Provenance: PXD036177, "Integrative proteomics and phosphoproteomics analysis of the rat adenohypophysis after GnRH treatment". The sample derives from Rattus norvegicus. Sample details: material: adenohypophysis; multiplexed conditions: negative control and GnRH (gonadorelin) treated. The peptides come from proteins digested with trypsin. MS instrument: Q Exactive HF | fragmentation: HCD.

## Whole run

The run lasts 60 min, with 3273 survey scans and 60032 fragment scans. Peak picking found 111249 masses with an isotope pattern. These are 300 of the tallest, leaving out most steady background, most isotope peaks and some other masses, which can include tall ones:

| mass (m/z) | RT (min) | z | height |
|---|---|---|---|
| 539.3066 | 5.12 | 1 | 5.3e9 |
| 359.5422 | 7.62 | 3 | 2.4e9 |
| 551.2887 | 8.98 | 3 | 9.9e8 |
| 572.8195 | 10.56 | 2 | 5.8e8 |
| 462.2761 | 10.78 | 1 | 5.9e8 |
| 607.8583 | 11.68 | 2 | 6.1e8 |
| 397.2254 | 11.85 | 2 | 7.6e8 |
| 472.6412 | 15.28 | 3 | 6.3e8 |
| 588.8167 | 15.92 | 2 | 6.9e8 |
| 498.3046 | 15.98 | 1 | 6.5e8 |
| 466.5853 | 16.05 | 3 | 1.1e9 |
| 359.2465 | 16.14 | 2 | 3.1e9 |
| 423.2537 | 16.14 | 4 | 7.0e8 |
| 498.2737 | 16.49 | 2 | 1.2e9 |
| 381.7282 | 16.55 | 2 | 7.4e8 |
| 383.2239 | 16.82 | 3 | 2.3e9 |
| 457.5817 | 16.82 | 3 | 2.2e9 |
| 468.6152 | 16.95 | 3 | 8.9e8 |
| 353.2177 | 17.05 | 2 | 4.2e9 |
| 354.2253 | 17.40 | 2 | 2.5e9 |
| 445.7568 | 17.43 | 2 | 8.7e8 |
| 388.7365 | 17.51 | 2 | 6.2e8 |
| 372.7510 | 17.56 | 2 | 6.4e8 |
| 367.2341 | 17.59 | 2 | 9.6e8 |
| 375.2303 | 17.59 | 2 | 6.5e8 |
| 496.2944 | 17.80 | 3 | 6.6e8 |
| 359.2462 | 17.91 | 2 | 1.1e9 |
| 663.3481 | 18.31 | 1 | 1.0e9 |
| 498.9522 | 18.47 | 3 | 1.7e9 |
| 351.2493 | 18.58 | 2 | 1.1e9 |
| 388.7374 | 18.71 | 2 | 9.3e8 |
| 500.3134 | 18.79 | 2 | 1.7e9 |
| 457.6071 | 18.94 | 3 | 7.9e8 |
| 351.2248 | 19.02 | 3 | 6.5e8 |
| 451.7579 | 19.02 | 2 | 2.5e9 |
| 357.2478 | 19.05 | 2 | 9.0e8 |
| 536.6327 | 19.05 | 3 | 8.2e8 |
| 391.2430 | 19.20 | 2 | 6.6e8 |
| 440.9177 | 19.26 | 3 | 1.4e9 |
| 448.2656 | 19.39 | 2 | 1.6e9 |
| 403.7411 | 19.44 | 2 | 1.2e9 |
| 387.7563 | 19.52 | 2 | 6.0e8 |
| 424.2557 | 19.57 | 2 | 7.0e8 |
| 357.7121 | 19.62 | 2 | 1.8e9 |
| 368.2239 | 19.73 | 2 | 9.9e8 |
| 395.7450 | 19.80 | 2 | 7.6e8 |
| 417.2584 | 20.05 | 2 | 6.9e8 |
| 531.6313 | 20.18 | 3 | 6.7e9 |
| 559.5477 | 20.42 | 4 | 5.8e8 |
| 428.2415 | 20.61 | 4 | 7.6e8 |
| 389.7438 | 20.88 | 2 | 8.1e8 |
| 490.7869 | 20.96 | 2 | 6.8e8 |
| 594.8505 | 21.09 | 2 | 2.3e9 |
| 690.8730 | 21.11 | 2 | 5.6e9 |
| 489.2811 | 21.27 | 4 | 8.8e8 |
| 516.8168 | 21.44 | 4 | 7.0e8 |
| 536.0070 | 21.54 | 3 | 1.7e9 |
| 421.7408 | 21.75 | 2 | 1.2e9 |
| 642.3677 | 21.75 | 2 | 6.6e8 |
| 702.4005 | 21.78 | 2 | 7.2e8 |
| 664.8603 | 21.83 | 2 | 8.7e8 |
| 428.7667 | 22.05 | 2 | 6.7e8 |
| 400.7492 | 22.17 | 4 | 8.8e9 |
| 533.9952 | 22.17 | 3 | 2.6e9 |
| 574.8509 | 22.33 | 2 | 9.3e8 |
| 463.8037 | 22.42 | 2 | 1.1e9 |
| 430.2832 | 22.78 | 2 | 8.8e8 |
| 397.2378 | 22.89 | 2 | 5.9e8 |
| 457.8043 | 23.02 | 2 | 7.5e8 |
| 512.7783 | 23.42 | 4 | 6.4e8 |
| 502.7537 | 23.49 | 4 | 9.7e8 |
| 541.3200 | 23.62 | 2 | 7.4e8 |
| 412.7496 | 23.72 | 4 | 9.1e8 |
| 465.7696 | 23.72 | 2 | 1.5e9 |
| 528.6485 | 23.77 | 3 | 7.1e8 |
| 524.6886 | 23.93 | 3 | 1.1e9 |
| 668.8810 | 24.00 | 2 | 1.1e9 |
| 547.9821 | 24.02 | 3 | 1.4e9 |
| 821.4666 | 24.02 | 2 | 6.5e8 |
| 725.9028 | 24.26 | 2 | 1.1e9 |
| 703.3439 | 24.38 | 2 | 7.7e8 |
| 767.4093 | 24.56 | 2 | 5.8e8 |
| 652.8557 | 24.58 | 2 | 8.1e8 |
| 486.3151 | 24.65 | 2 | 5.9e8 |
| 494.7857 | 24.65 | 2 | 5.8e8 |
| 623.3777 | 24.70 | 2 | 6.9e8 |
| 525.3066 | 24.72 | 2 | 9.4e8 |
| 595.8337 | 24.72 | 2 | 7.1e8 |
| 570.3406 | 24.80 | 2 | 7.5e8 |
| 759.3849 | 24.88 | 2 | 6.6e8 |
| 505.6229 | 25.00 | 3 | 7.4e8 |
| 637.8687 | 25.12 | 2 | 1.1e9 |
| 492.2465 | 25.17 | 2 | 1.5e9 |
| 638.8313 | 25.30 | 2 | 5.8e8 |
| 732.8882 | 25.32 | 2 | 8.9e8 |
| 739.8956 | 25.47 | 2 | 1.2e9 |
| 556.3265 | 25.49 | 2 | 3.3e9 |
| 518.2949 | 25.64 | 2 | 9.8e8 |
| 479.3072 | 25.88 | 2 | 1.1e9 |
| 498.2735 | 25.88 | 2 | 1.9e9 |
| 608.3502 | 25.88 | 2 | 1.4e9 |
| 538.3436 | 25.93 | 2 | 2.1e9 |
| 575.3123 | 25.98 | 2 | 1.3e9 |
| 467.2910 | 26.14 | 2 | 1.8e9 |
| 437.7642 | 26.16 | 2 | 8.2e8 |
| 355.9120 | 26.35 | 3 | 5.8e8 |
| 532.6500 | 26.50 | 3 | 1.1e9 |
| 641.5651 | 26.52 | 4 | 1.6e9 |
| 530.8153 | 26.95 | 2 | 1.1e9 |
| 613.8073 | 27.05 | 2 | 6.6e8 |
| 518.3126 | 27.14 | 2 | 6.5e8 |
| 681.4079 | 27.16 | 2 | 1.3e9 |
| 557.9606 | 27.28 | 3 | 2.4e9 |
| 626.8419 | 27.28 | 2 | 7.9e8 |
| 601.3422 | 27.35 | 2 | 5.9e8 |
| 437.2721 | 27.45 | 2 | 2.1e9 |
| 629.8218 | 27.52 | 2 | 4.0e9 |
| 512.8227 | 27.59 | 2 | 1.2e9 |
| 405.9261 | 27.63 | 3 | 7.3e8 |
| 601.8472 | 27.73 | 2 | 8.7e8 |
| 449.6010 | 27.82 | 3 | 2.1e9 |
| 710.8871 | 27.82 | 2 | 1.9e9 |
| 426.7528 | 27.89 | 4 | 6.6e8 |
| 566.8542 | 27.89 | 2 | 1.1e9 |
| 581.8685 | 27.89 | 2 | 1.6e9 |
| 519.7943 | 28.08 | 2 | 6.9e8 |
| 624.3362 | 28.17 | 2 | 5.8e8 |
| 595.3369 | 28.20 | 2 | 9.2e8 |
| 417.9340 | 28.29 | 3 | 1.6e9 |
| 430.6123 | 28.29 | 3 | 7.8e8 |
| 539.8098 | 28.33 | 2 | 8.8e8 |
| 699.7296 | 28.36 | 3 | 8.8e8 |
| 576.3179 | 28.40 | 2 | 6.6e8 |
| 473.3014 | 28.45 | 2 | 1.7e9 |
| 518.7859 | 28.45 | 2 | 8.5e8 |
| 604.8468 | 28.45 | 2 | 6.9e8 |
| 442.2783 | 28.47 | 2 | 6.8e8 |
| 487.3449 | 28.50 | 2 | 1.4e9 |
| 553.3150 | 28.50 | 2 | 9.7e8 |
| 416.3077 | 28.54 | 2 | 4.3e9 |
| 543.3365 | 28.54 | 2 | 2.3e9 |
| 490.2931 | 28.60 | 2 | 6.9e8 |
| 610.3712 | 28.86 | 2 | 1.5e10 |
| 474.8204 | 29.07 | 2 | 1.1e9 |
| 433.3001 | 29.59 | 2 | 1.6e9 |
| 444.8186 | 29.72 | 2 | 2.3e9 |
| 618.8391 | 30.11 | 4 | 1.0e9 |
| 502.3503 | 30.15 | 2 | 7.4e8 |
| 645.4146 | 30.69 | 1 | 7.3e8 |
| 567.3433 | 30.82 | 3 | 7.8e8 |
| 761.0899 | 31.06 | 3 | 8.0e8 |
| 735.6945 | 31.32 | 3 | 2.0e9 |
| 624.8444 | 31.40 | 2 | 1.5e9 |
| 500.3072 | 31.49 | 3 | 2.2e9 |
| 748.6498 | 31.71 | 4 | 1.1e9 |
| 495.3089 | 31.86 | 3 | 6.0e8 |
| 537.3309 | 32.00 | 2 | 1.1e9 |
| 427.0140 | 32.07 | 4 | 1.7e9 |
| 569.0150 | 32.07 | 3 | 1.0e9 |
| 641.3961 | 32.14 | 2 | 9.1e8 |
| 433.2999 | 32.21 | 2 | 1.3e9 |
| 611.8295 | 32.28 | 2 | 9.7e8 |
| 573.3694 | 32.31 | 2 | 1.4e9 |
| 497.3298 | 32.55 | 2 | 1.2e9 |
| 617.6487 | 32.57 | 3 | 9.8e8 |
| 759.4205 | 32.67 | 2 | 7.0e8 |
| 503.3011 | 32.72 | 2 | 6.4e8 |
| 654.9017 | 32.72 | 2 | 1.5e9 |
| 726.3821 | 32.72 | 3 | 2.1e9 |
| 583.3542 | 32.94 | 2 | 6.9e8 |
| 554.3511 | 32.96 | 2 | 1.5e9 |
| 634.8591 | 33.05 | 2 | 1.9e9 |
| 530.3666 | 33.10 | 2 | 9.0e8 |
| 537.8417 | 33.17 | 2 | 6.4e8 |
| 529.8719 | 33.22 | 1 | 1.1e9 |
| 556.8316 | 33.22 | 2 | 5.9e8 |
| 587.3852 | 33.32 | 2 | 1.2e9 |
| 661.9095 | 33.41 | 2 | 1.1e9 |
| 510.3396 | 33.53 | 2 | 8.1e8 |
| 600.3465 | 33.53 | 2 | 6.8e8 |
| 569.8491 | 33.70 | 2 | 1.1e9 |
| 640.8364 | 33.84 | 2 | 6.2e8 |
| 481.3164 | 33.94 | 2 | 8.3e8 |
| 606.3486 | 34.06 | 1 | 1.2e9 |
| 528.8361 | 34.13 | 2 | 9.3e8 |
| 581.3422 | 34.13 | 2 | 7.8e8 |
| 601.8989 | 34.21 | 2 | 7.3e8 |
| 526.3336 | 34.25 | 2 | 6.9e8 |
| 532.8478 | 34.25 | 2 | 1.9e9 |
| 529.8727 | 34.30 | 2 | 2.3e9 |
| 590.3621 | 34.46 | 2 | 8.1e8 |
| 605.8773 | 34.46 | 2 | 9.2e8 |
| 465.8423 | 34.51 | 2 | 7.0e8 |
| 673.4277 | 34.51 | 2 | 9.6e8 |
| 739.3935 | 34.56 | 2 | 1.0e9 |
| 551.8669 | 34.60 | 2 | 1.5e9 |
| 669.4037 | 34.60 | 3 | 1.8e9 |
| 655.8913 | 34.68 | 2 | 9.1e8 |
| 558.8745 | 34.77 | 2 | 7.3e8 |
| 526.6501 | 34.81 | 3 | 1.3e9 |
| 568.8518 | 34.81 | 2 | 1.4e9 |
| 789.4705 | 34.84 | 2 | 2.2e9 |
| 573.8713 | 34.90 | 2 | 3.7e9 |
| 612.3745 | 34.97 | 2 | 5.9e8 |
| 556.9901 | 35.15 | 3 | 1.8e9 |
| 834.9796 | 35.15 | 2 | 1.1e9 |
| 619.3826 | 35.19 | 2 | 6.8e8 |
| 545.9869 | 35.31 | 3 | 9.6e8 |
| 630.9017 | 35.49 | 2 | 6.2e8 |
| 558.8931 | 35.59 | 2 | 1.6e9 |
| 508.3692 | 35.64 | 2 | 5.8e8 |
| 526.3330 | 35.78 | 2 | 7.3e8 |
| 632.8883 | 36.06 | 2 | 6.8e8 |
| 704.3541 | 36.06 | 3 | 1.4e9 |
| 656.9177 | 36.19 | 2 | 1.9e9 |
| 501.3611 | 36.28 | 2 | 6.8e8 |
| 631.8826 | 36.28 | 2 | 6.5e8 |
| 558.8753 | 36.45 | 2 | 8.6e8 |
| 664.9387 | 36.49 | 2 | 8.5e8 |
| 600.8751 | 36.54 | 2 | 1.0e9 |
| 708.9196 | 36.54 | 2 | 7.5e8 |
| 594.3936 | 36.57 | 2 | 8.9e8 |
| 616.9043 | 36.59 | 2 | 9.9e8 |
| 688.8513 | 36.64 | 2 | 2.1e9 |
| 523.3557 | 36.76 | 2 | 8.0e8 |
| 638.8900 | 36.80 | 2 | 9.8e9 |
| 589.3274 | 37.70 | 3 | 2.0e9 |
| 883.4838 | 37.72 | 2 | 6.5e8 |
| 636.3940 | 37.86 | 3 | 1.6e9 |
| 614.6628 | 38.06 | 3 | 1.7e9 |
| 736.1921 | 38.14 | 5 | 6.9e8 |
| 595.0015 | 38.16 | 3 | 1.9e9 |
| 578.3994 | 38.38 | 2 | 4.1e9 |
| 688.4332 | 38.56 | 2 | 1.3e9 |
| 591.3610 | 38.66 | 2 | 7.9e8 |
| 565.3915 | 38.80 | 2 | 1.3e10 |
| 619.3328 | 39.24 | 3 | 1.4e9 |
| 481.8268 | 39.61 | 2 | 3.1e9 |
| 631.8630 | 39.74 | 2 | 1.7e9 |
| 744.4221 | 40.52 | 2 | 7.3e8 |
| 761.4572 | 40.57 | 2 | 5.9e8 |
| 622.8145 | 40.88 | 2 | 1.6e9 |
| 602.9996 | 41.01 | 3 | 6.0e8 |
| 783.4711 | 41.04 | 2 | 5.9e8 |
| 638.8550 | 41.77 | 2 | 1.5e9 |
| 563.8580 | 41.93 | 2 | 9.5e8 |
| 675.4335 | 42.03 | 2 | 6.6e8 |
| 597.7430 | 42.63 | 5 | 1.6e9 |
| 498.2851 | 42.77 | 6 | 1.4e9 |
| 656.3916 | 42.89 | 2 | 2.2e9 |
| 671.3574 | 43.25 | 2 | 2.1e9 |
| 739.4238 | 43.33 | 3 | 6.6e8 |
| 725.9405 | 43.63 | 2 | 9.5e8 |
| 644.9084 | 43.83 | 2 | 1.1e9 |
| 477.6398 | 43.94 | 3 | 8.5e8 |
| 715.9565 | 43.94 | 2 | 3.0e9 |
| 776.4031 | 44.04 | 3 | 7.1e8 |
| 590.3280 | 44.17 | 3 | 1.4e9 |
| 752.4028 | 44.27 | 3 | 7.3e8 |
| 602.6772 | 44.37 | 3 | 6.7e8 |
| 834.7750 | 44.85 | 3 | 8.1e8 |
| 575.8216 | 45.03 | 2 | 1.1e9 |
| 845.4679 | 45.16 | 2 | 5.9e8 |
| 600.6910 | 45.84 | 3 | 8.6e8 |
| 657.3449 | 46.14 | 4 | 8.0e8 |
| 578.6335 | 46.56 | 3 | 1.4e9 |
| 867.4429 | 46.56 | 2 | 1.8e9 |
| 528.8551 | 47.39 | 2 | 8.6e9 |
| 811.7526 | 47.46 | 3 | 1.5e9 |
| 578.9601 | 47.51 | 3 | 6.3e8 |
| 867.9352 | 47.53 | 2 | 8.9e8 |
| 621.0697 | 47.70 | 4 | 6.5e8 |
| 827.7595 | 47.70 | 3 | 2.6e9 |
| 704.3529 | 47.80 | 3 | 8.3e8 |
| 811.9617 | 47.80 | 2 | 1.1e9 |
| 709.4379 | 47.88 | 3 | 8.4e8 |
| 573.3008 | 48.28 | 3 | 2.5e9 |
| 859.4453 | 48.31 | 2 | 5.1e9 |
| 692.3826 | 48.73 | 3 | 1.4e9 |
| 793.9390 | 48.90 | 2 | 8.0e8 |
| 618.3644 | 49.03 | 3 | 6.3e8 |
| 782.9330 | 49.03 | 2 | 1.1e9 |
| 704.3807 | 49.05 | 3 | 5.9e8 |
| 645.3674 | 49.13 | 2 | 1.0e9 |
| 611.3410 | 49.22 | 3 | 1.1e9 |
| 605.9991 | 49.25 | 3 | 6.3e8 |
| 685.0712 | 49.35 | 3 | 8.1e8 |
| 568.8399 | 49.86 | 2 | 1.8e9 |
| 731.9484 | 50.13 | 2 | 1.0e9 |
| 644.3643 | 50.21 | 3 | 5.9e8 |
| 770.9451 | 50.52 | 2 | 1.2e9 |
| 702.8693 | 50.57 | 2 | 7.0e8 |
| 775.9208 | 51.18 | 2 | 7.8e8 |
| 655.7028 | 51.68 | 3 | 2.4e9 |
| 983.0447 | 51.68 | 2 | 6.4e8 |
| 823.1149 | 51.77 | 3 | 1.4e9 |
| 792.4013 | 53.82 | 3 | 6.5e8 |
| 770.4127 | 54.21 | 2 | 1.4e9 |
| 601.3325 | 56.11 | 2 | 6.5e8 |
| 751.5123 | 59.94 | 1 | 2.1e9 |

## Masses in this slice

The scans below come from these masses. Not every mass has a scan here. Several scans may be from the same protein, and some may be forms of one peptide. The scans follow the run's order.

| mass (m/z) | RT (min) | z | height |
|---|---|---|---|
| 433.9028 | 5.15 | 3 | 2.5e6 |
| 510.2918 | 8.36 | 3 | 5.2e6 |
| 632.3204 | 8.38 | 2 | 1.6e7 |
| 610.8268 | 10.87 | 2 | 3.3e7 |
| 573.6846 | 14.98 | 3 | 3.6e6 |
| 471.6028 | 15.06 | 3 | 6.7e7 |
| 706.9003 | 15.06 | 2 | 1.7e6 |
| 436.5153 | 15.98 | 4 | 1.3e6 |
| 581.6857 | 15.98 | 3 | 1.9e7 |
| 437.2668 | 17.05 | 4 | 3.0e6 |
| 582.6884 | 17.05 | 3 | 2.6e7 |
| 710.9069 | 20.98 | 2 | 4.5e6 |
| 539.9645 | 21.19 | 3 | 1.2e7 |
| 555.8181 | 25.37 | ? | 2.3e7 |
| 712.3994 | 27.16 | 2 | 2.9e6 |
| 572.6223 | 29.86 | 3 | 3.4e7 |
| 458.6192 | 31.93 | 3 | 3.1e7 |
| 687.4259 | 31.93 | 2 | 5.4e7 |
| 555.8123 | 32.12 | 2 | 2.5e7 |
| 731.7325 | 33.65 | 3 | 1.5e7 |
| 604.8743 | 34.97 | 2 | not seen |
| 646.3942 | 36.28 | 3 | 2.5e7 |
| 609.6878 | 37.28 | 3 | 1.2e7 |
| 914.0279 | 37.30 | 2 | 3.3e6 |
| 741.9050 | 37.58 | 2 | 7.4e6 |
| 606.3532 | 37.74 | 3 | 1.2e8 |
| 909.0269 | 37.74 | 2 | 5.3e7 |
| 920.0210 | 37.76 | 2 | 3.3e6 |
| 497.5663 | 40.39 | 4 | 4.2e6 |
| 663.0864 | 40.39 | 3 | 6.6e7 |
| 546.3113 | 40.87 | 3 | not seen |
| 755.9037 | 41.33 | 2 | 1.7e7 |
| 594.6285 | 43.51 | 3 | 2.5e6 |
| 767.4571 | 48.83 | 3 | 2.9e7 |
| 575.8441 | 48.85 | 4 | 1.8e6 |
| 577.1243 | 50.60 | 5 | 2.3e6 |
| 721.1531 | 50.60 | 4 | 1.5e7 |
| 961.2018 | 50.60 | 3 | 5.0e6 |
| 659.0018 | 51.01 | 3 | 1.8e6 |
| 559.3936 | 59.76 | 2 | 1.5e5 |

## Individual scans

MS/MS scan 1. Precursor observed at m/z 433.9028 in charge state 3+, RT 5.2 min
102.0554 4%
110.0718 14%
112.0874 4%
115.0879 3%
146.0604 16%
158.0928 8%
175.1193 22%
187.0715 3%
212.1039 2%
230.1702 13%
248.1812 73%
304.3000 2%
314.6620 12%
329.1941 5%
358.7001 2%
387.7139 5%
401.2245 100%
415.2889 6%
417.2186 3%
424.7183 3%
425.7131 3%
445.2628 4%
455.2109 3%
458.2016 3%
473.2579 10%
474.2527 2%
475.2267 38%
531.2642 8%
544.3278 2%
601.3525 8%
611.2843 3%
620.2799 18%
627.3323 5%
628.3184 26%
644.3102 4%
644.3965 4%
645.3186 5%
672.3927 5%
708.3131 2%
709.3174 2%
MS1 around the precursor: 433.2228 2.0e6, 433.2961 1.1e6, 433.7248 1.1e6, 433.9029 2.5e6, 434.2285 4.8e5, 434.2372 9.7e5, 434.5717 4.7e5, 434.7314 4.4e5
Explained peaks: 175.1193: y1; 417.2186: y3; 531.2642: y4; 628.3184: y5; 314.6620: y5^2; 415.2889: b2; 544.3278: b3; 601.3525: b4; 672.3927: b5; 158.0928: y1-NH3; 611.2843: y5-NH3; 644.3965: a5; 102.0554: immonium E; 112.0874: immonium R-NH3; 230.1702: tag ion
Proposed peptide: K(+229.16)GEGAPNQNR, 0.90

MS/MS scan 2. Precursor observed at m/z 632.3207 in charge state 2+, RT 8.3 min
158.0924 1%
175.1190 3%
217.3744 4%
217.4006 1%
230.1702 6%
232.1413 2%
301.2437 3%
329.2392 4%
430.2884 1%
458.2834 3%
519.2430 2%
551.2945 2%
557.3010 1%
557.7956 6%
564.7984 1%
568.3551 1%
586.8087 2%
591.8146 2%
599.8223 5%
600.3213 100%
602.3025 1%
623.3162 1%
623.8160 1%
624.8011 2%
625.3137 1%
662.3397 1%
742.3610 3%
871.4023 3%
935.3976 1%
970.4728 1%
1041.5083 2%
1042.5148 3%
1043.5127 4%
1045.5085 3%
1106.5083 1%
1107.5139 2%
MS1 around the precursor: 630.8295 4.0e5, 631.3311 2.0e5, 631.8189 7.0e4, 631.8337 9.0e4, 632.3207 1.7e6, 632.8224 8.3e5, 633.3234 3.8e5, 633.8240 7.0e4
Explained peaks: 175.1190: y1; 232.1413: y2; 602.3025: y5; 935.3976: y8; 329.2392: b1; 458.2834: b2; 662.3397: b4; 158.0924: y1-NH3; 742.3610: y7-CH4SO; 871.4023: y8-CH4SO; 301.2437: a1; 430.2884: a2; 600.3213: precursor-CH4SO^2; 623.3162: precursor-H2O^2; 230.1702: tag ion; 623.8160: precursor-H2O^2 M+1
Proposed peptide: (+229.16)-VEGM(+15.99)QNQGR, 0.90

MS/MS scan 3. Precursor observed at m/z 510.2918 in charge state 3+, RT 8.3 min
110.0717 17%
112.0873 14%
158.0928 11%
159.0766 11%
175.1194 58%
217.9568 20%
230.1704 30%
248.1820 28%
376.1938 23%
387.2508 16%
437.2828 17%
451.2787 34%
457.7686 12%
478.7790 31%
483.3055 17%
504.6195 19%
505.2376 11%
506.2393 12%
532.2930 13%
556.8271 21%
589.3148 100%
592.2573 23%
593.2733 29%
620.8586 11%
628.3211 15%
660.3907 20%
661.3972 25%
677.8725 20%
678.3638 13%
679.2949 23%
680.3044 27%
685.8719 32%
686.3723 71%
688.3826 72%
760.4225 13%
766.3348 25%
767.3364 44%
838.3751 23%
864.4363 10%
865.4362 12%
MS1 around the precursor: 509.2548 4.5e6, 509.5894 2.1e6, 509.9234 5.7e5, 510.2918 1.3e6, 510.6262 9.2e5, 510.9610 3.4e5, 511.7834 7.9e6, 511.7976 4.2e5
Explained peaks: 175.1194: y1; 628.3211: y5; 387.2508: b3^2; 451.2787: b5^2; 556.8271: b7^2; 620.8586: b8^2; 677.8725: b9^2; 158.0928: y1-NH3; 504.6195: precursor-NH3^3; 112.0873: immonium R-NH3; 230.1704: tag ion
Proposed peptide: (+229.16)-K(+229.16)GEGAPNQNR, 0.99

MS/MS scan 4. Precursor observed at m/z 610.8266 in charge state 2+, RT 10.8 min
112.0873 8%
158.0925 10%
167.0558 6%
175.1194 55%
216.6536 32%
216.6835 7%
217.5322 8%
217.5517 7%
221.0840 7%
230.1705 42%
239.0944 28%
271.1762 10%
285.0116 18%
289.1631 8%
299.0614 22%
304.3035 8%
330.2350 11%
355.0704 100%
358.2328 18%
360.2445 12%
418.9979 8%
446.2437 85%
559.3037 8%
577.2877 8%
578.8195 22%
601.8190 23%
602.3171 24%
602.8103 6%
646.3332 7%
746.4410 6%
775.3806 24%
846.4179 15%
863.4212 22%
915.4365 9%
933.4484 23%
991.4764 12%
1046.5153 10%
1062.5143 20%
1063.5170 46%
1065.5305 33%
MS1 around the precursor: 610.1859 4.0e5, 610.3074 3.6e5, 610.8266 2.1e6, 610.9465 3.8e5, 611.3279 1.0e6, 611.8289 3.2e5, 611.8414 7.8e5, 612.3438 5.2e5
Explained peaks: 175.1194: y1; 863.4212: y8; 358.2328: b1; 559.3037: b3; 646.3332: b4; 775.3806: b5; 846.4179: b6; 933.4484: b7; 158.0925: y1-NH3; 271.1762: y2-NH3; 915.4365: b7-H2O; 330.2350: a1; 601.8190: precursor-H2O^2; 602.3171: precursor-NH3^2; 112.0873: immonium R-NH3; 230.1705: tag ion
Proposed peptide: (+229.16)-QSNSEASLR, 0.99

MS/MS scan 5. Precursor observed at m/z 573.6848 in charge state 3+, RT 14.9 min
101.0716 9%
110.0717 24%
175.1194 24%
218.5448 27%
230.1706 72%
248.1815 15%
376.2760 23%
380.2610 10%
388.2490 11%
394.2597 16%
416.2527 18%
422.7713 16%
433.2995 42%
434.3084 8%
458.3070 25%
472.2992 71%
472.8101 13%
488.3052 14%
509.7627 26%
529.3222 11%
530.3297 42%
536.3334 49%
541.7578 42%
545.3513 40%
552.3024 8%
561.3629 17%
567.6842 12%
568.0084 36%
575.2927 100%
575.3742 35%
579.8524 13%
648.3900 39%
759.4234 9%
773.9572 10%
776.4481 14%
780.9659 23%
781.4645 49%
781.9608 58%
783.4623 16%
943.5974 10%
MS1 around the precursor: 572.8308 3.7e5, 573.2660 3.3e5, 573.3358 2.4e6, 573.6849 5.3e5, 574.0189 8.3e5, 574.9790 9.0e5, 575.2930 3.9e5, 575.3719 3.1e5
Explained peaks: 376.2760: y1; 433.2995: y2; 561.3629: y3; 648.3900: y4; 776.4481: y5; 394.2597: b3^2; 422.7713: b4^2; 943.5974: b5; 472.2992: b5^2; 536.3334: b6^2; 579.8524: b7^2; 759.4234: y5-NH3; 567.6842: precursor-H2O^3; 568.0084: precursor-NH3^3; 101.0716: immonium Q; 230.1706: tag ion
Proposed peptide: (+229.16)-K(+229.16)AEGVQSQGK(+229.16), 0.99

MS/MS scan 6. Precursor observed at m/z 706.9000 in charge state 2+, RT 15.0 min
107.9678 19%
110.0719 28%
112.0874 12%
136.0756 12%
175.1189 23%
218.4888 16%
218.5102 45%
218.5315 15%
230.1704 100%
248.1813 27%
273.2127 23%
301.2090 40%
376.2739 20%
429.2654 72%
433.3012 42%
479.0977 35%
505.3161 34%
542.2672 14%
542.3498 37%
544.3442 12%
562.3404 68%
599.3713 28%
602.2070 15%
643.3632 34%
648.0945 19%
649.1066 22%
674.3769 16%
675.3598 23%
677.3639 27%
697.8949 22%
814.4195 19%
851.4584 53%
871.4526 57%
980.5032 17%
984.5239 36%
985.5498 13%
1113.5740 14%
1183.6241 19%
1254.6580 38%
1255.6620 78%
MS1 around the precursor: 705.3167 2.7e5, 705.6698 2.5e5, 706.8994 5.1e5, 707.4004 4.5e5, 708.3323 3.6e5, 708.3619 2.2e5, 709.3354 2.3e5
Explained peaks: 376.2739: y1; 433.3012: y2; 562.3404: y3; 677.3639: y4; 814.4195: y5; 871.4526: y6; 984.5239: y7; 301.2090: b1; 429.2654: b2; 542.3498: b3; 599.3713: b4; 851.4584: b6; 980.5032: b7; 273.2127: a1; 697.8949: precursor-H2O^2; 110.0719: immonium H; 230.1704: tag ion
Proposed peptide: (+229.16)-AQLGHDEGK(+229.16), 0.99

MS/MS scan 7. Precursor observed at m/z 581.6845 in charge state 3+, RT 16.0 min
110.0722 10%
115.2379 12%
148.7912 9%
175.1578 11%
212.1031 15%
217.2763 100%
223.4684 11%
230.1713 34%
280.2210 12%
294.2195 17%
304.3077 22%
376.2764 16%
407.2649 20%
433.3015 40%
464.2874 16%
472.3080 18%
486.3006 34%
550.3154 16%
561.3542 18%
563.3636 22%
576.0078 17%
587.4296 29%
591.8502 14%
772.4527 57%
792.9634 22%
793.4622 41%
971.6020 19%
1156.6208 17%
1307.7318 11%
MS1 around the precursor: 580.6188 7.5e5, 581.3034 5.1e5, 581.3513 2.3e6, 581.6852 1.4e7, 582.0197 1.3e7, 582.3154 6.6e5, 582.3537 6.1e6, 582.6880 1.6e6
Explained peaks: 376.2764: y1; 433.3015: y2; 561.3542: y3; 772.4527: y5; 1156.6208: y9; 587.4296: b1; 294.2195: b1^2; 407.2649: b3^2; 971.6020: b5; 486.3006: b5^2; 591.8502: b7^2; 576.0078: precursor-NH3^3; 212.1031: internal PN; 230.1713: tag ion
Proposed peptide: (+229.16)-K(+229.16)PEGTPNQGK(+229.16), 0.99

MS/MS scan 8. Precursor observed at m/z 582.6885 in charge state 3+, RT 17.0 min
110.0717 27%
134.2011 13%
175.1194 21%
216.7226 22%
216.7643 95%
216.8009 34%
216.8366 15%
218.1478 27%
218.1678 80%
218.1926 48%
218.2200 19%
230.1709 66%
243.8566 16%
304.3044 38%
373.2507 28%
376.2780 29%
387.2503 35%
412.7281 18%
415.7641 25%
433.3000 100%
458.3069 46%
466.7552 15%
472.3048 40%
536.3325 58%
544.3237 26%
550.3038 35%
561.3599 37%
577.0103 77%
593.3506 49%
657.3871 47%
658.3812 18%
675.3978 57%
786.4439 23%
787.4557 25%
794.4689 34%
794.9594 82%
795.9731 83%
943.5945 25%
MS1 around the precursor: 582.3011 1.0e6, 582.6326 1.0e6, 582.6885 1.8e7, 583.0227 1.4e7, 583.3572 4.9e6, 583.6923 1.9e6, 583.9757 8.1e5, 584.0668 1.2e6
Explained peaks: 376.2780: y1; 433.3000: y2; 561.3599: y3; 675.3978: y4; 387.2503: b3^2; 415.7641: b4^2; 943.5945: b5; 472.3048: b5^2; 536.3325: b6^2; 593.3506: b7^2; 657.3871: b8^2; 544.3237: y3-NH3; 658.3812: y4-NH3; 786.4439: y5-NH3; 577.0103: precursor-NH3^3; 230.1709: tag ion
Proposed peptide: (+229.16)-K(+229.16)GEGLQNQGK(+229.16), 0.99

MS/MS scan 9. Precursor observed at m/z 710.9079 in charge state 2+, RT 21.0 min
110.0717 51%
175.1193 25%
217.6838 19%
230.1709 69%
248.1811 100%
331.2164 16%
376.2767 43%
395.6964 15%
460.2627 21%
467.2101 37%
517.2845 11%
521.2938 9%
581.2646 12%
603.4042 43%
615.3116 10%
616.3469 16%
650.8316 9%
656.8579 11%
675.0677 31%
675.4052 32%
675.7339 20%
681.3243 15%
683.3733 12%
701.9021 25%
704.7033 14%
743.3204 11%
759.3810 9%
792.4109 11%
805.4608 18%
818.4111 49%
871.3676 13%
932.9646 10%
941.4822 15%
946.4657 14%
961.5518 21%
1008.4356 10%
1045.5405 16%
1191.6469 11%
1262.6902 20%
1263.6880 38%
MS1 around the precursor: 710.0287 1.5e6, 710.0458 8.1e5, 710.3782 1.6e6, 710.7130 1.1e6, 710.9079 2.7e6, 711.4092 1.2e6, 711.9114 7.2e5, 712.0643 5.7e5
Explained peaks: 376.2767: y1; 603.4042: y3; 805.4608: y5; 961.5518: y7; 331.2164: b1; 460.2627: b2; 517.2845: b3; 616.3469: b4; 818.4111: b6; 946.4657: b7; 1045.5405: b8; 701.9021: precursor-H2O^2; 230.1709: tag ion
Proposed peptide: (+229.16)-TEGVSN(+0.98)QVK(+229.16), 0.99

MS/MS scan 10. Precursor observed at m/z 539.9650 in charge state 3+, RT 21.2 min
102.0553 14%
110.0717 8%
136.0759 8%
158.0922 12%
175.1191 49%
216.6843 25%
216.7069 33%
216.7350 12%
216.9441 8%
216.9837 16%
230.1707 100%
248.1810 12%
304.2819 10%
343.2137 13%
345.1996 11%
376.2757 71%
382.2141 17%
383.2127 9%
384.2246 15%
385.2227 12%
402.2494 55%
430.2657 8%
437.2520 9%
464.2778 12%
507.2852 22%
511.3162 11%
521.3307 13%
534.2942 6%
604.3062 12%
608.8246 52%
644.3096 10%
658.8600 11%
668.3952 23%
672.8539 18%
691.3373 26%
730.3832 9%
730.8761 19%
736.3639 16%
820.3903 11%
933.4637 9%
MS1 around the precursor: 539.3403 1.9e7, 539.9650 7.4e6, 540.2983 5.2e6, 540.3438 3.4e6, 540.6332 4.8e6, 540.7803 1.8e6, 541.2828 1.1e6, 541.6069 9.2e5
Explained peaks: 175.1191: y1; 402.2494: y3; 604.3062: y5; 691.3373: y6; 820.3903: y7; 933.4637: y8; 343.2137: b4^2; 464.2778: b6^2; 608.8246: b9^2; 672.8539: b10^2; 158.0922: y1-NH3; 385.2227: y3-NH3; 668.3952: b4-NH3; 534.2942: precursor-NH3^3; 102.0553: immonium E; 230.1707: tag ion
Proposed peptide: (+229.16)-LRGELESSDQVR, 0.99

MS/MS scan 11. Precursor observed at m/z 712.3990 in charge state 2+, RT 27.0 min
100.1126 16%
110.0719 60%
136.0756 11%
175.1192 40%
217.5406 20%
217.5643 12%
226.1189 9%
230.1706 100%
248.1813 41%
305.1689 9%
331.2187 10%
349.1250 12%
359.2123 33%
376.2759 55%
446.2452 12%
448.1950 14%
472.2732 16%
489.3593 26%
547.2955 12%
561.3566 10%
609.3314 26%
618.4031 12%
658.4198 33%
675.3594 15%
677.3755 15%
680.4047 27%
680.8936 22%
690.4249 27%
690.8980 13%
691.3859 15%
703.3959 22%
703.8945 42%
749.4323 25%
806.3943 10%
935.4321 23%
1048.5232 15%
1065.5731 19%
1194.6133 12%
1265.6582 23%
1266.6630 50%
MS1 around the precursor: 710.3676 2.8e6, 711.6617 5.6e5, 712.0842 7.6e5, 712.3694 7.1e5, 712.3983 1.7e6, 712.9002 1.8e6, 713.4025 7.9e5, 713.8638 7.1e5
Explained peaks: 376.2759: y1; 489.3593: y2; 618.4031: y3; 749.4323: y4; 1065.5731: y7; 359.2123: b1; 446.2452: b2; 547.2955: b3; 675.3594: b4; 806.3943: b5; 935.4321: b6; 1048.5232: b7; 331.2187: a1; 703.3959: precursor-H2O^2; 703.8945: precursor-NH3^2; 230.1706: tag ion
Proposed peptide: (+229.16)-ESTQMELK(+229.16), 0.99

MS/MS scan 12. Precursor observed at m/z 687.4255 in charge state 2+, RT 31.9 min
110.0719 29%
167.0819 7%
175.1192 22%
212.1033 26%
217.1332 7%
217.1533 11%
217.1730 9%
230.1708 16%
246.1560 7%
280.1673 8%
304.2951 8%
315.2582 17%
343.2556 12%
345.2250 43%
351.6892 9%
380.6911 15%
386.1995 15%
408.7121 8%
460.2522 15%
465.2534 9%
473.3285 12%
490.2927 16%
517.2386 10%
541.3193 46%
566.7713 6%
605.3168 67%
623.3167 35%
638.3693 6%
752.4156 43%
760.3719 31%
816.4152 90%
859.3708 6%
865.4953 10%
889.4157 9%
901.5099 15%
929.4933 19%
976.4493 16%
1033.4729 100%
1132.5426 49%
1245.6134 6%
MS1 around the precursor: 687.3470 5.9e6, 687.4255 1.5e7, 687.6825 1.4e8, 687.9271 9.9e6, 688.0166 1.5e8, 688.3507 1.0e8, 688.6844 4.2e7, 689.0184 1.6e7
Explained peaks: 473.3285: y2; 901.5099: b7; 230.1708: tag ion
Proposed peptide: (+229.16)-SAILEASPK(+229.16), 0.60
Likely also present: (+229.16)-IM(+15.99)DPNIVGSEHYDVAR (3+), giving 175.1192: y1; 246.1560: y2; 345.2250: y3; 460.2522: y4; 490.2927: b2; 605.3168: b3; 623.3167: y5; 760.3719: y6; 816.4152: b5; 889.4157: y7; 929.4933: b6; 976.4493: y8; 1033.4729: y9; 1132.5426: y10

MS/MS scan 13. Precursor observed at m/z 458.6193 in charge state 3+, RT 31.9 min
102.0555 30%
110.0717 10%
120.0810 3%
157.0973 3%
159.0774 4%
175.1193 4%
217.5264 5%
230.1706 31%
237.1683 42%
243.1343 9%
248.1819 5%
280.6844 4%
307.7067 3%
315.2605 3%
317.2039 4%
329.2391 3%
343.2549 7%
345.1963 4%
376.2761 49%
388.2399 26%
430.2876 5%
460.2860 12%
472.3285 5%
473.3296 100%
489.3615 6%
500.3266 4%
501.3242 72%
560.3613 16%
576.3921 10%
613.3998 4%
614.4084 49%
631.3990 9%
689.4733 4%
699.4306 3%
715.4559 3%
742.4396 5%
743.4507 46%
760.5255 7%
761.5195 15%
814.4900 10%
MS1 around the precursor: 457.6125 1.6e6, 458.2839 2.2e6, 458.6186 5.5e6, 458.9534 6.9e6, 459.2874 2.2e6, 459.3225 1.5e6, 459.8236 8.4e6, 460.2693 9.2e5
Explained peaks: 376.2761: y1; 473.3296: y2; 237.1683: y2^2; 560.3613: y3; 280.6844: y3^2; 631.3990: y4; 317.2039: b1; 388.2399: b2; 501.3242: b3; 614.4084: b4; 743.4507: b5; 814.4900: b6; 715.4559: a5; 159.0774: internal AS; 243.1343: internal LE; 102.0555: immonium E; 230.1706: tag ion
Proposed peptide: (+229.16)-SAILEASPK(+229.16), 0.99

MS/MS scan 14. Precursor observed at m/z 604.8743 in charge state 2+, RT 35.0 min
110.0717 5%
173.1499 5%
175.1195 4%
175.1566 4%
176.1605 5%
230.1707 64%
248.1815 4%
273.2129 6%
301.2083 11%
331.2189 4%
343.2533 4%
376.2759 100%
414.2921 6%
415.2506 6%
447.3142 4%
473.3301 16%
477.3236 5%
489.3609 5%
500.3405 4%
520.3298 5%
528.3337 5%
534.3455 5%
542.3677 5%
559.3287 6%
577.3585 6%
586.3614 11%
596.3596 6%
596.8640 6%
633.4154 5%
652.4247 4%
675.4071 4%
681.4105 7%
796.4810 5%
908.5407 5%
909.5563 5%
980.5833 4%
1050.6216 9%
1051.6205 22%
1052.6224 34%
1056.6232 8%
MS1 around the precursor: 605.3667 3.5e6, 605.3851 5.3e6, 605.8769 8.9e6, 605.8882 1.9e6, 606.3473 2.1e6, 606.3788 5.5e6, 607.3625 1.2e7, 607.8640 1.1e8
Explained peaks: 376.2759: y1; 447.3142: y2; 534.3455: y3; 681.4105: y4; 908.5407: y6; 301.2083: b1; 415.2506: b2; 528.3337: b3; 675.4071: b4; 273.2129: a1; 500.3405: a3; 596.3596: precursor-NH3^2; 230.1707: tag ion; 596.8640: precursor-NH3^2 M+1
Proposed peptide: (+229.16)-ANIFSAK(+229.16), 0.99

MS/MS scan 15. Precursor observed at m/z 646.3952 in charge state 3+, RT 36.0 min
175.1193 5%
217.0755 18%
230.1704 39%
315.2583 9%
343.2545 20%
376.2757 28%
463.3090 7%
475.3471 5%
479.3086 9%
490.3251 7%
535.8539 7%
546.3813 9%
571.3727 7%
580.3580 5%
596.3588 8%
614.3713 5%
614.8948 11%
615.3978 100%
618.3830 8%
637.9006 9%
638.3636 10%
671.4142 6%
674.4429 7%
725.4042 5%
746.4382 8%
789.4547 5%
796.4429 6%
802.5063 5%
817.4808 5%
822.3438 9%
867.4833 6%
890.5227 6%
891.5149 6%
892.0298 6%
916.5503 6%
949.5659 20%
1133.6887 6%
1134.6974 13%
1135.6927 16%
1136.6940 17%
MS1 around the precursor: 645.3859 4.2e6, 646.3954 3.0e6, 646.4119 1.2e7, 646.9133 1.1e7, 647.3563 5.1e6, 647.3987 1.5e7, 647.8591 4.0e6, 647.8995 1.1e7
Explained peaks: 376.2757: y1; 596.3588: y3; 725.4042: y4; 796.4429: y5; 867.4833: y6; 479.3086: b4^2; 535.8539: b5^2; 571.3727: b6^2; 671.4142: b8^2; 230.1704: tag ion
Proposed peptide: (+229.16)-K(+229.16)LQELAAEGYK(+229.16), 0.98
Likely also present: (+229.16)-IFQQAVK(+229.16) (2+), giving 475.3471: y2; 490.3251: b2; 546.3813: y3; 618.3830: b3; 674.4429: y4; 746.4382: b4; 802.5063: y5; 817.4808: b5; 916.5503: b6; 949.5659: y6

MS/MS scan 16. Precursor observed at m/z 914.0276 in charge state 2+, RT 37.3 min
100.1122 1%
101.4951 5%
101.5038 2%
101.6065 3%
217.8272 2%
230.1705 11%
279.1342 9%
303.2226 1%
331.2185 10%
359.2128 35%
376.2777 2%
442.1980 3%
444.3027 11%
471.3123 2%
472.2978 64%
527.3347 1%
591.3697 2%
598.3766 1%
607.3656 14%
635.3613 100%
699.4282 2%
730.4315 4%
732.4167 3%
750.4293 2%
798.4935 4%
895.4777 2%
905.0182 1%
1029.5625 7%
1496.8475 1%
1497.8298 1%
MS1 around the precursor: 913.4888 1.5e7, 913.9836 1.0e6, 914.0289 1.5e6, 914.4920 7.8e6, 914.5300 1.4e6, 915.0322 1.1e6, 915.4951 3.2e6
Explained peaks: 376.2777: y1; 730.4315: y4; 1029.5625: y7; 1496.8475: y12; 331.2185: b1; 527.3347: b3; 598.3766: b4; 699.4282: b5; 798.4935: b6; 303.2226: a1; 905.0182: precursor-H2O^2; 230.1705: tag ion
Proposed peptide: (+229.16)-TPVATVPAMPQEK(+229.16), 0.90

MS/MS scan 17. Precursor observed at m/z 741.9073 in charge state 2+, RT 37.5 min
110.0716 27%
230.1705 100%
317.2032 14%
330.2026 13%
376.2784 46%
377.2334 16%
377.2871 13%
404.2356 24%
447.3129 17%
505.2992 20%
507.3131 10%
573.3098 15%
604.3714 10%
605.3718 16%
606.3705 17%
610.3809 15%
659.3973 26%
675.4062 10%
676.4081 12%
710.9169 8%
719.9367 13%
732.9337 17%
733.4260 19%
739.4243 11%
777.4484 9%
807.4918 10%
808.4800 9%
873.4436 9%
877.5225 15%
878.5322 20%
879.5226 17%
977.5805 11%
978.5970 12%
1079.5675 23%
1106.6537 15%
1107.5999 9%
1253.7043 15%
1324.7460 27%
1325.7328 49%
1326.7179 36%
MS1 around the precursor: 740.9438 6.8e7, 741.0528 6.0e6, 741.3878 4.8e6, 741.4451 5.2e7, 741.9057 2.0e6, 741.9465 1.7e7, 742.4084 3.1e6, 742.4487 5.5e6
Explained peaks: 376.2784: y1; 610.3809: y3; 739.4243: y4; 1079.5675: y7; 317.2032: b1; 404.2356: b2; 873.4436: b6; 230.1705: tag ion
Proposed peptide: (+229.16)-SSPGWESFK(+229.16), 0.99
Likely also present: (+229.16)-FQVATVTEK(+229.16) (2+), giving 505.2992: b2; 604.3714: b3; 606.3705: y3; 675.4062: b4; 877.5225: y6

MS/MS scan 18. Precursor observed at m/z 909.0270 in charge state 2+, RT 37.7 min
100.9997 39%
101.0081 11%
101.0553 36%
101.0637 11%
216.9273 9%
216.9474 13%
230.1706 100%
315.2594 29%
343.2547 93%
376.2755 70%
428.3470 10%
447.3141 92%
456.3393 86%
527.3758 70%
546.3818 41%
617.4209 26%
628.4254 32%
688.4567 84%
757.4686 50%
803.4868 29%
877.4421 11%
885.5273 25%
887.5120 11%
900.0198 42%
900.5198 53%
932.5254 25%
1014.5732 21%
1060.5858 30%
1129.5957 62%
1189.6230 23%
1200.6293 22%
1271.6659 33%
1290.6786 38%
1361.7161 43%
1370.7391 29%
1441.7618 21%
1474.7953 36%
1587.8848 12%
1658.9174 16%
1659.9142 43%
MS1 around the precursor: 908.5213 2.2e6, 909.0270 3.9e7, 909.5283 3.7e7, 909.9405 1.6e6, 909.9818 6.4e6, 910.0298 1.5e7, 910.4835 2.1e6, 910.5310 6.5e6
Explained peaks: 376.2755: y1; 447.3141: y2; 546.3818: y3; 617.4209: y4; 688.4567: y5; 803.4868: y6; 932.5254: y7; 1060.5858: y8; 1189.6230: y9; 1290.6786: y10; 1361.7161: y11; 1474.7953: y12; 343.2547: b1; 456.3393: b2; 527.3758: b3; 628.4254: b4; 757.4686: b5; 885.5273: b6; 1014.5732: b7; 1129.5957: b8; 1200.6293: b9; 1271.6659: b10; 1370.7391: b11; 1441.7618: b12; 315.2594: a1; 428.3470: a2; 900.0198: precursor-H2O^2; 900.5198: precursor-NH3^2; 230.1706: tag ion
Proposed peptide: (+229.16)-LLATEQEDAAVAK(+229.16), 0.99

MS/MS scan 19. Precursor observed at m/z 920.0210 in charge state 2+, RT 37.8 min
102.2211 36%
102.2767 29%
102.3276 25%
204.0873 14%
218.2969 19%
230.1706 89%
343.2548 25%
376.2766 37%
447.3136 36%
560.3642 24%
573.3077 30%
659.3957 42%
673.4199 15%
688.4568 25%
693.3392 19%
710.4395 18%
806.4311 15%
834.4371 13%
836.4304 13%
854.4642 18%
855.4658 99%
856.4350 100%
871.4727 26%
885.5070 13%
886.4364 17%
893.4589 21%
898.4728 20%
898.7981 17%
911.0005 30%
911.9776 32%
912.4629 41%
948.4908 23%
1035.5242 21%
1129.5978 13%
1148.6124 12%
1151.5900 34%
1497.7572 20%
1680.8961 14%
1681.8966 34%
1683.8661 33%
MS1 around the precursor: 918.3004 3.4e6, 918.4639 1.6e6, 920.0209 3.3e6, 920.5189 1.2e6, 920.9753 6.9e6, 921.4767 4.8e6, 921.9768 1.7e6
Explained peaks: 376.2766: y1; 447.3136: y2; 688.4568: y5; 343.2548: b1; 230.1706: tag ion
Proposed peptide: (+229.16)-LLATEQEDAAVAK(+229.16) with a sodium ion in place of a proton (+21.982 Da) (unlocalised), 0.40

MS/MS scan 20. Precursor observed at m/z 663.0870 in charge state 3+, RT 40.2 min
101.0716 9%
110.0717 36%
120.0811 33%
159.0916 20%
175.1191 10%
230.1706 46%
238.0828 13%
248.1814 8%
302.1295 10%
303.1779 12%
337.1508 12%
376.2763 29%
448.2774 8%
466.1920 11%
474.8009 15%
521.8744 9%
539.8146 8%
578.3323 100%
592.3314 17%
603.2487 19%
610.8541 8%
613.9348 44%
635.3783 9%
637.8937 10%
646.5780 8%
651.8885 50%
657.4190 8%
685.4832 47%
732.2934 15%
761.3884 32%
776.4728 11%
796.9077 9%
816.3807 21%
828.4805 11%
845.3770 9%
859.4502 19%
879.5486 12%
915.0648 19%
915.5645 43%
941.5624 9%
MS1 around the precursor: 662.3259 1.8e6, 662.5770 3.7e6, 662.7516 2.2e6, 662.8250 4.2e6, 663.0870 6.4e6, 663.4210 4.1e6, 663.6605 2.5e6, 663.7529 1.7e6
Explained peaks: 376.2763: y1; 685.4832: y4; 521.8744: y5^2; 613.9348: y7^2; 761.3884: b5; 651.8885: b8^2; 657.4190: internal DLAK(+229.16); 230.1706: tag ion
Proposed peptide: (+229.16)-TSEVDLAK(+229.16)PLVK(+229.16), 0.90

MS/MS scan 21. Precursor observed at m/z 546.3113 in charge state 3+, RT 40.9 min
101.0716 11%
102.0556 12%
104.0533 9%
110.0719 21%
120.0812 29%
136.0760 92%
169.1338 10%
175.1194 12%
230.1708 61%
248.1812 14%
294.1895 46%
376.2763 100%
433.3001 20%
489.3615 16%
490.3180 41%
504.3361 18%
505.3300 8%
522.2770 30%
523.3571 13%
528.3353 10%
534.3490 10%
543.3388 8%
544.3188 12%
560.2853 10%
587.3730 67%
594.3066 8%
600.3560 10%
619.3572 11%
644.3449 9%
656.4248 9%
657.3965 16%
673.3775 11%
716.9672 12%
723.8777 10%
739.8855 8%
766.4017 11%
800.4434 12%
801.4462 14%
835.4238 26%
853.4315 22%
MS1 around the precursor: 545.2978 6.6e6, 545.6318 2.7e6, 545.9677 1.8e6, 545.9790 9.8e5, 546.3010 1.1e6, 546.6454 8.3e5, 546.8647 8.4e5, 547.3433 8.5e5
Explained peaks: 376.2763: y1; 433.3001: y2; 490.3180: y3; 587.3730: y4; 294.1895: y4^2; 522.2770: b2; 766.4017: b4; 853.4315: b5; 835.4238: b5-H2O; 102.0556: immonium E; 120.0812: immonium F; 136.0760: immonium Y; 230.1708: tag ion
Proposed peptide: (+229.16)-YEPFSPVPGGK(+229.16) at M+1, 0.99

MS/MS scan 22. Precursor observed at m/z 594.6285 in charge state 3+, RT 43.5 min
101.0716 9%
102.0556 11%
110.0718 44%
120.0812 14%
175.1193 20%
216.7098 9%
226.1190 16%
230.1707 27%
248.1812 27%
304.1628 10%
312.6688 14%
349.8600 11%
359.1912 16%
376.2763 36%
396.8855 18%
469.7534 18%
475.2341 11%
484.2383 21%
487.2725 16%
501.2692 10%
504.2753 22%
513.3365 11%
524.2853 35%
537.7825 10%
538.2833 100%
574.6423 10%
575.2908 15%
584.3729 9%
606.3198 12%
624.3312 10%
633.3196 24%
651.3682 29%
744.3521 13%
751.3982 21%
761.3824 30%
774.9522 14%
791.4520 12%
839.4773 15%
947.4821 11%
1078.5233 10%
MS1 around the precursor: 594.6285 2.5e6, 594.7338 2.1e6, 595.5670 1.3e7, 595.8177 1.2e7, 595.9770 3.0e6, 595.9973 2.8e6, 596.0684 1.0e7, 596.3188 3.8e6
Explained peaks: 175.1193: y1; 575.2908: y5; 101.0716: immonium Q; 102.0556: immonium E; 120.0812: immonium F; 230.1707: tag ion
Proposed peptide: (+229.16)-WFEEASEVAQSNR, 0.60

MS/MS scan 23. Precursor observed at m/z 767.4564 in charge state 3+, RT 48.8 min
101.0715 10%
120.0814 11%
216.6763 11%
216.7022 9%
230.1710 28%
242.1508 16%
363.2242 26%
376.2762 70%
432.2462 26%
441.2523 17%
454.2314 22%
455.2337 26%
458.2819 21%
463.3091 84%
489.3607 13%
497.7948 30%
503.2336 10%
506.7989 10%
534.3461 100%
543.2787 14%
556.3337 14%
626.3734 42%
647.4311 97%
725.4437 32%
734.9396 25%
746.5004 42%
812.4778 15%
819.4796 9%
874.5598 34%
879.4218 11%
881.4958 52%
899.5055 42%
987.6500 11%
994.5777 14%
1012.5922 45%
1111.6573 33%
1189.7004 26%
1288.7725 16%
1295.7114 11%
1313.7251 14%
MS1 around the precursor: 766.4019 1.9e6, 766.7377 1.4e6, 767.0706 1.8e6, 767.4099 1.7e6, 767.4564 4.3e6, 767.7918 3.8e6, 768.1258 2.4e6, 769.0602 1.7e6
Explained peaks: 376.2762: y1; 463.3091: y2; 534.3461: y3; 647.4311: y4; 746.5004: y5; 874.5598: y6; 987.6500: y7; 1189.7004: y9; 1288.7725: y10; 458.2819: b2; 626.3734: b4; 725.4437: b5; 812.4778: b6; 899.5055: b7; 1012.5922: b8; 1111.6573: b9; 1313.7251: b11; 881.4958: b7-H2O; 994.5777: b8-H2O; 1295.7114: b11-H2O; 242.1508: internal IQ; 101.0715: immonium Q; 230.1710: tag ion
Proposed peptide: (+229.16)-VEPAVSSIVN(+0.98)SIQVLASK(+229.16), 0.95

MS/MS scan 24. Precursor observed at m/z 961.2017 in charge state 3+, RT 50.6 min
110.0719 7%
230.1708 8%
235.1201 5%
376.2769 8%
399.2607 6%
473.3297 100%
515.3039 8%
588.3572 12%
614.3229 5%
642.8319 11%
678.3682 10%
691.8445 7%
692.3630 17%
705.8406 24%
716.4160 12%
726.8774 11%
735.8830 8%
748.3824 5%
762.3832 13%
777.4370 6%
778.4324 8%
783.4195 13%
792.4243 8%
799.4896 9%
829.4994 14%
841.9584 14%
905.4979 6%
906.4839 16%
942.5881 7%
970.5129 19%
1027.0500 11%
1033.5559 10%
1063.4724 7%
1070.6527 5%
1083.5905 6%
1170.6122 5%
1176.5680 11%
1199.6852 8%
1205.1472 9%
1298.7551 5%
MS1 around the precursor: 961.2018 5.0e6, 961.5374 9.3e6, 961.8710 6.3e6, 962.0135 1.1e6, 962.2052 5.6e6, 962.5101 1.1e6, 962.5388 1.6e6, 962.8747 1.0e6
Explained peaks: 376.2769: y1; 473.3297: y2; 588.3572: y3; 716.4160: y4; 829.4994: y5; 942.5881: y6; 1070.6527: y7; 1199.6852: y8; 1298.7551: y9; 515.3039: b3; 678.3682: b4; 777.4370: b5; 905.4979: b6; 1033.5559: b7; 1170.6122: b8; 614.3229: b9^2; 642.8319: b10^2; 692.3630: b11^2; 735.8830: b12^2; 792.4243: b13^2; 841.9584: b14^2; 906.4839: b15^2; 970.5129: b16^2; 1027.0500: b17^2; 1083.5905: b18^2; 1205.1472: b20^2; 726.8774: b12-H2O^2; 783.4195: b13-H2O^2; 399.2607: internal VSLV; 110.0719: immonium H; 230.1708: tag ion
Proposed peptide: (+229.16)-IGDYVQQHGGVSLVEQLLQDPK(+229.16), 0.99

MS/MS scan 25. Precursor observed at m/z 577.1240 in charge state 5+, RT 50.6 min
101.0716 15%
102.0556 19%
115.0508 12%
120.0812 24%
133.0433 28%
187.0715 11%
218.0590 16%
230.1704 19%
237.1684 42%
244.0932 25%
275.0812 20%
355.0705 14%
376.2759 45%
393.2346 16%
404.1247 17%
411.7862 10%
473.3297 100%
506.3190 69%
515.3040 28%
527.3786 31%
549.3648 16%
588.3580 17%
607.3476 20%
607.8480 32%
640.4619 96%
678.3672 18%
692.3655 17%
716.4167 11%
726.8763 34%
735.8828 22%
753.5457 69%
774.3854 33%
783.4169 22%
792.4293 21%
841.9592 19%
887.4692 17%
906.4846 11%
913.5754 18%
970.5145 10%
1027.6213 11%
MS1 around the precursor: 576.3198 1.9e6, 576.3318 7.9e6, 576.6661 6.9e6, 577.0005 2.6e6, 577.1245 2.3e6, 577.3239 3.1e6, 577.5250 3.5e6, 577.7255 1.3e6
Same neutral mass as scan 24, at another charge and at about the same time. Shared peaks include that scan's b13^2, b14^2, b15^2, b16^2, y1, y2, y3 and y4.
Explained peaks: 376.2759: y1; 473.3297: y2; 237.1684: y2^2; 588.3580: y3; 716.4167: y4; 515.3040: b3; 678.3672: b4; 692.3655: b11^2; 735.8828: b12^2; 792.4293: b13^2; 841.9592: b14^2; 906.4846: b15^2; 970.5145: b16^2; 726.8763: b12-H2O^2; 783.4169: b13-H2O^2; 115.0508: internal GG; 244.0932: internal QD; 101.0716: immonium Q; 102.0556: immonium E; 230.1704: tag ion
Proposed peptide: (+229.16)-IGDYVQQHGGVSLVEQLLQDPK(+229.16), 0.99

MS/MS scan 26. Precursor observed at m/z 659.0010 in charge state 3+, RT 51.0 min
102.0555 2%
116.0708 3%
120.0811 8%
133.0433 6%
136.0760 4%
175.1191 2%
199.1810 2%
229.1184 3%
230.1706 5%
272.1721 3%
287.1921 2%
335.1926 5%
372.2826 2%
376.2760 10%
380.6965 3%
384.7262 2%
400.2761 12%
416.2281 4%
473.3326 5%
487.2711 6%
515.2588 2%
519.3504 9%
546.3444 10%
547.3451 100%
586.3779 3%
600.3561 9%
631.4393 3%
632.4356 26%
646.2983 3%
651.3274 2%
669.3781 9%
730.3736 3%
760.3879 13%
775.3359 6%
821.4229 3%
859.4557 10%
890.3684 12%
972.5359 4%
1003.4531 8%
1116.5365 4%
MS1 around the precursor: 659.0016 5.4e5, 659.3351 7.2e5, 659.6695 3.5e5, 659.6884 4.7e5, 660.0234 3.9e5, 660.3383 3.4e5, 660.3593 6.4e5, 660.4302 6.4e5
Explained peaks: 116.0708: y1; 272.1721: y2; 515.2588: y4; 646.2983: y5; 775.3359: y6; 890.3684: y7; 1003.4531: y8; 1116.5365: y9; 487.2711: b3; 600.3561: b4; 760.3879: b5; 859.4557: b6; 972.5359: b7; 102.0555: immonium E; 133.0433: immonium C(cam); 230.1706: tag ion
Proposed peptide: (+229.16)-DAALC(+57.02)VLIDEMNERP, 0.99

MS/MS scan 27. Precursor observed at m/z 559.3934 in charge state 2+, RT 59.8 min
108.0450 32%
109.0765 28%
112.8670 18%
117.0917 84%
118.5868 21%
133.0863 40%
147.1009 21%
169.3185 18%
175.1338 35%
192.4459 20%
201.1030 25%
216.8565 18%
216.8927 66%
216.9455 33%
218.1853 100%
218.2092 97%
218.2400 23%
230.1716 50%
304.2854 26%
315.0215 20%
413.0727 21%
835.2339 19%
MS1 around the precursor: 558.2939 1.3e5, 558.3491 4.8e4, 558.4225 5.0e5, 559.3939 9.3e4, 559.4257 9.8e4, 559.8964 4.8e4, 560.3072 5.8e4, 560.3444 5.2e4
Explained peaks: -
Proposed peptide: no peptide assigned

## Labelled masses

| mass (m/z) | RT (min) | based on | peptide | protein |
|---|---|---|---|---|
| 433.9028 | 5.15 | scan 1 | K(+229.16)GEGAPNQNR | Rrbp1 |
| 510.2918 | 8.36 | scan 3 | (+229.16)-K(+229.16)GEGAPNQNR | Rrbp1 |
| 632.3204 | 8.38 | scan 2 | (+229.16)-VEGM(+15.99)QNQGR | Rrbp1 |
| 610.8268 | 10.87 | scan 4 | (+229.16)-QSNSEASLR | Pdcd6ip |
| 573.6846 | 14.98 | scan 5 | (+229.16)-K(+229.16)AEGVQSQGK(+229.16) | Rrbp1 |
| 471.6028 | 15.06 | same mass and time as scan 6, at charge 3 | (+229.16)-AQLGHDEGK(+229.16) | Hars1 |
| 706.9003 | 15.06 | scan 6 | (+229.16)-AQLGHDEGK(+229.16) | Hars1 |
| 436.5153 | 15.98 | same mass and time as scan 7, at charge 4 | (+229.16)-K(+229.16)PEGTPNQGK(+229.16) | Rrbp1 |
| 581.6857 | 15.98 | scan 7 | (+229.16)-K(+229.16)PEGTPNQGK(+229.16) | Rrbp1 |
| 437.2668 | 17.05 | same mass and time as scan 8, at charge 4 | (+229.16)-K(+229.16)GEGLQNQGK(+229.16) | Rrbp1 |
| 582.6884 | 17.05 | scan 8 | (+229.16)-K(+229.16)GEGLQNQGK(+229.16) | Rrbp1 |
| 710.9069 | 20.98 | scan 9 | (+229.16)-TEGVSN(+0.98)QVK(+229.16) | Rrbp1 |
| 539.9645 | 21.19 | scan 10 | (+229.16)-LRGELESSDQVR | Rrbp1 |
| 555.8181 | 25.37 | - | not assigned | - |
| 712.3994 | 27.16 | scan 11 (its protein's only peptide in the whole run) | (+229.16)-ESTQMELK(+229.16) | Prrc2b (rests on one peptide) |
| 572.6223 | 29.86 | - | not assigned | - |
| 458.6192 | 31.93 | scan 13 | (+229.16)-SAILEASPK(+229.16) | Rrbp1 |
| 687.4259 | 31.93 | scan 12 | (+229.16)-SAILEASPK(+229.16) (uncertain) | Rrbp1, if the peptide is right |
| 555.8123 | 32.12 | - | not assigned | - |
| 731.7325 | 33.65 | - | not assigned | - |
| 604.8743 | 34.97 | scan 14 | (+229.16)-ANIFSAK(+229.16) | Dcaf6 |
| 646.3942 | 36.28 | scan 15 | (+229.16)-K(+229.16)LQELAAEGYK(+229.16) | Pnkp |
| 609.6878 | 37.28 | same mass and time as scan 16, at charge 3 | (+229.16)-TPVATVPAMPQEK(+229.16) | Rrbp1 |
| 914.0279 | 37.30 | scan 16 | (+229.16)-TPVATVPAMPQEK(+229.16) | Rrbp1 |
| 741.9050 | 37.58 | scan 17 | (+229.16)-SSPGWESFK(+229.16) | Pnkp |
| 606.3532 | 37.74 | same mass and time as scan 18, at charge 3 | (+229.16)-LLATEQEDAAVAK(+229.16) | Rrbp1 |
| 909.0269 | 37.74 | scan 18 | (+229.16)-LLATEQEDAAVAK(+229.16) | Rrbp1 |
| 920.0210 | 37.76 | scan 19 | (+229.16)-LLATEQEDAAVAK(+229.16), carrying a sodium ion in place of a proton (+21.982 Da) at an undetermined site (only a guess) | Rrbp1, if the peptide is right |
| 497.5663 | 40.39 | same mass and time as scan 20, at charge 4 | (+229.16)-TSEVDLAK(+229.16)PLVK(+229.16) | Pdcd6ip |
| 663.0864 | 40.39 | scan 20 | (+229.16)-TSEVDLAK(+229.16)PLVK(+229.16) | Pdcd6ip |
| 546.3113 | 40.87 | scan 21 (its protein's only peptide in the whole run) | (+229.16)-YEPFSPVPGGK(+229.16) at M+1 | Cfhr1 (rests on one peptide) |
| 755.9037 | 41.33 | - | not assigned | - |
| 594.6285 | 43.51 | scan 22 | (+229.16)-WFEEASEVAQSNR (uncertain) | Dcaf6, if the peptide is right |
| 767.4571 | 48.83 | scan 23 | (+229.16)-VEPAVSSIVN(+0.98)SIQVLASK(+229.16) | Rrbp1 |
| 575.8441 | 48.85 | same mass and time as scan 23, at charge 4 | (+229.16)-VEPAVSSIVN(+0.98)SIQVLASK(+229.16) | Rrbp1 |
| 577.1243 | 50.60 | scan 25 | (+229.16)-IGDYVQQHGGVSLVEQLLQDPK(+229.16) | Hars1 |
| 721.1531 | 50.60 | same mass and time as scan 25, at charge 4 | (+229.16)-IGDYVQQHGGVSLVEQLLQDPK(+229.16) | Hars1 |
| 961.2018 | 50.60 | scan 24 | (+229.16)-IGDYVQQHGGVSLVEQLLQDPK(+229.16) | Hars1 |
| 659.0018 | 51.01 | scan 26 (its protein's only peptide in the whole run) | (+229.16)-DAALC(+57.02)VLIDEMNERP | Med7 (rests on one peptide) |
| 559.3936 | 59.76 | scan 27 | not assigned | - |

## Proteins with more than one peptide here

- Scans 1, 2, 3, 5, 7, 8, 9, 10, 13, 16, 18 and 23: 11 peptides of Ribosome-binding protein 1 (Rrbp1, F1M853). These scans cover residues 119-131, 149-175, 391-400, 421-430, 522-530, 551-560, 581-590, 602-610, 758-770 and 1231-1242 of its 1453 residues. Scans 12 and 19 may belong here too.
- Scans 4 and 20: 2 peptides of Programmed cell death 6-interacting protein (Pdcd6ip, Q9QZA2). These scans cover residues 12-23 and 646-654 of its 873 residues.
- Scans 6, 24 and 25: 2 peptides of Histidine--tRNA ligase, cytoplasmic (Hars1, Q4QQV4). These scans cover residues 43-51 and 267-288 of its 508 residues.
- Scans 15 and 17: 2 peptides of Polynucleotide kinase 3'-phosphatase (Pnkp, A0A0G2JUH4). These scans cover residues 142-150 and 201-211 of its 525 residues.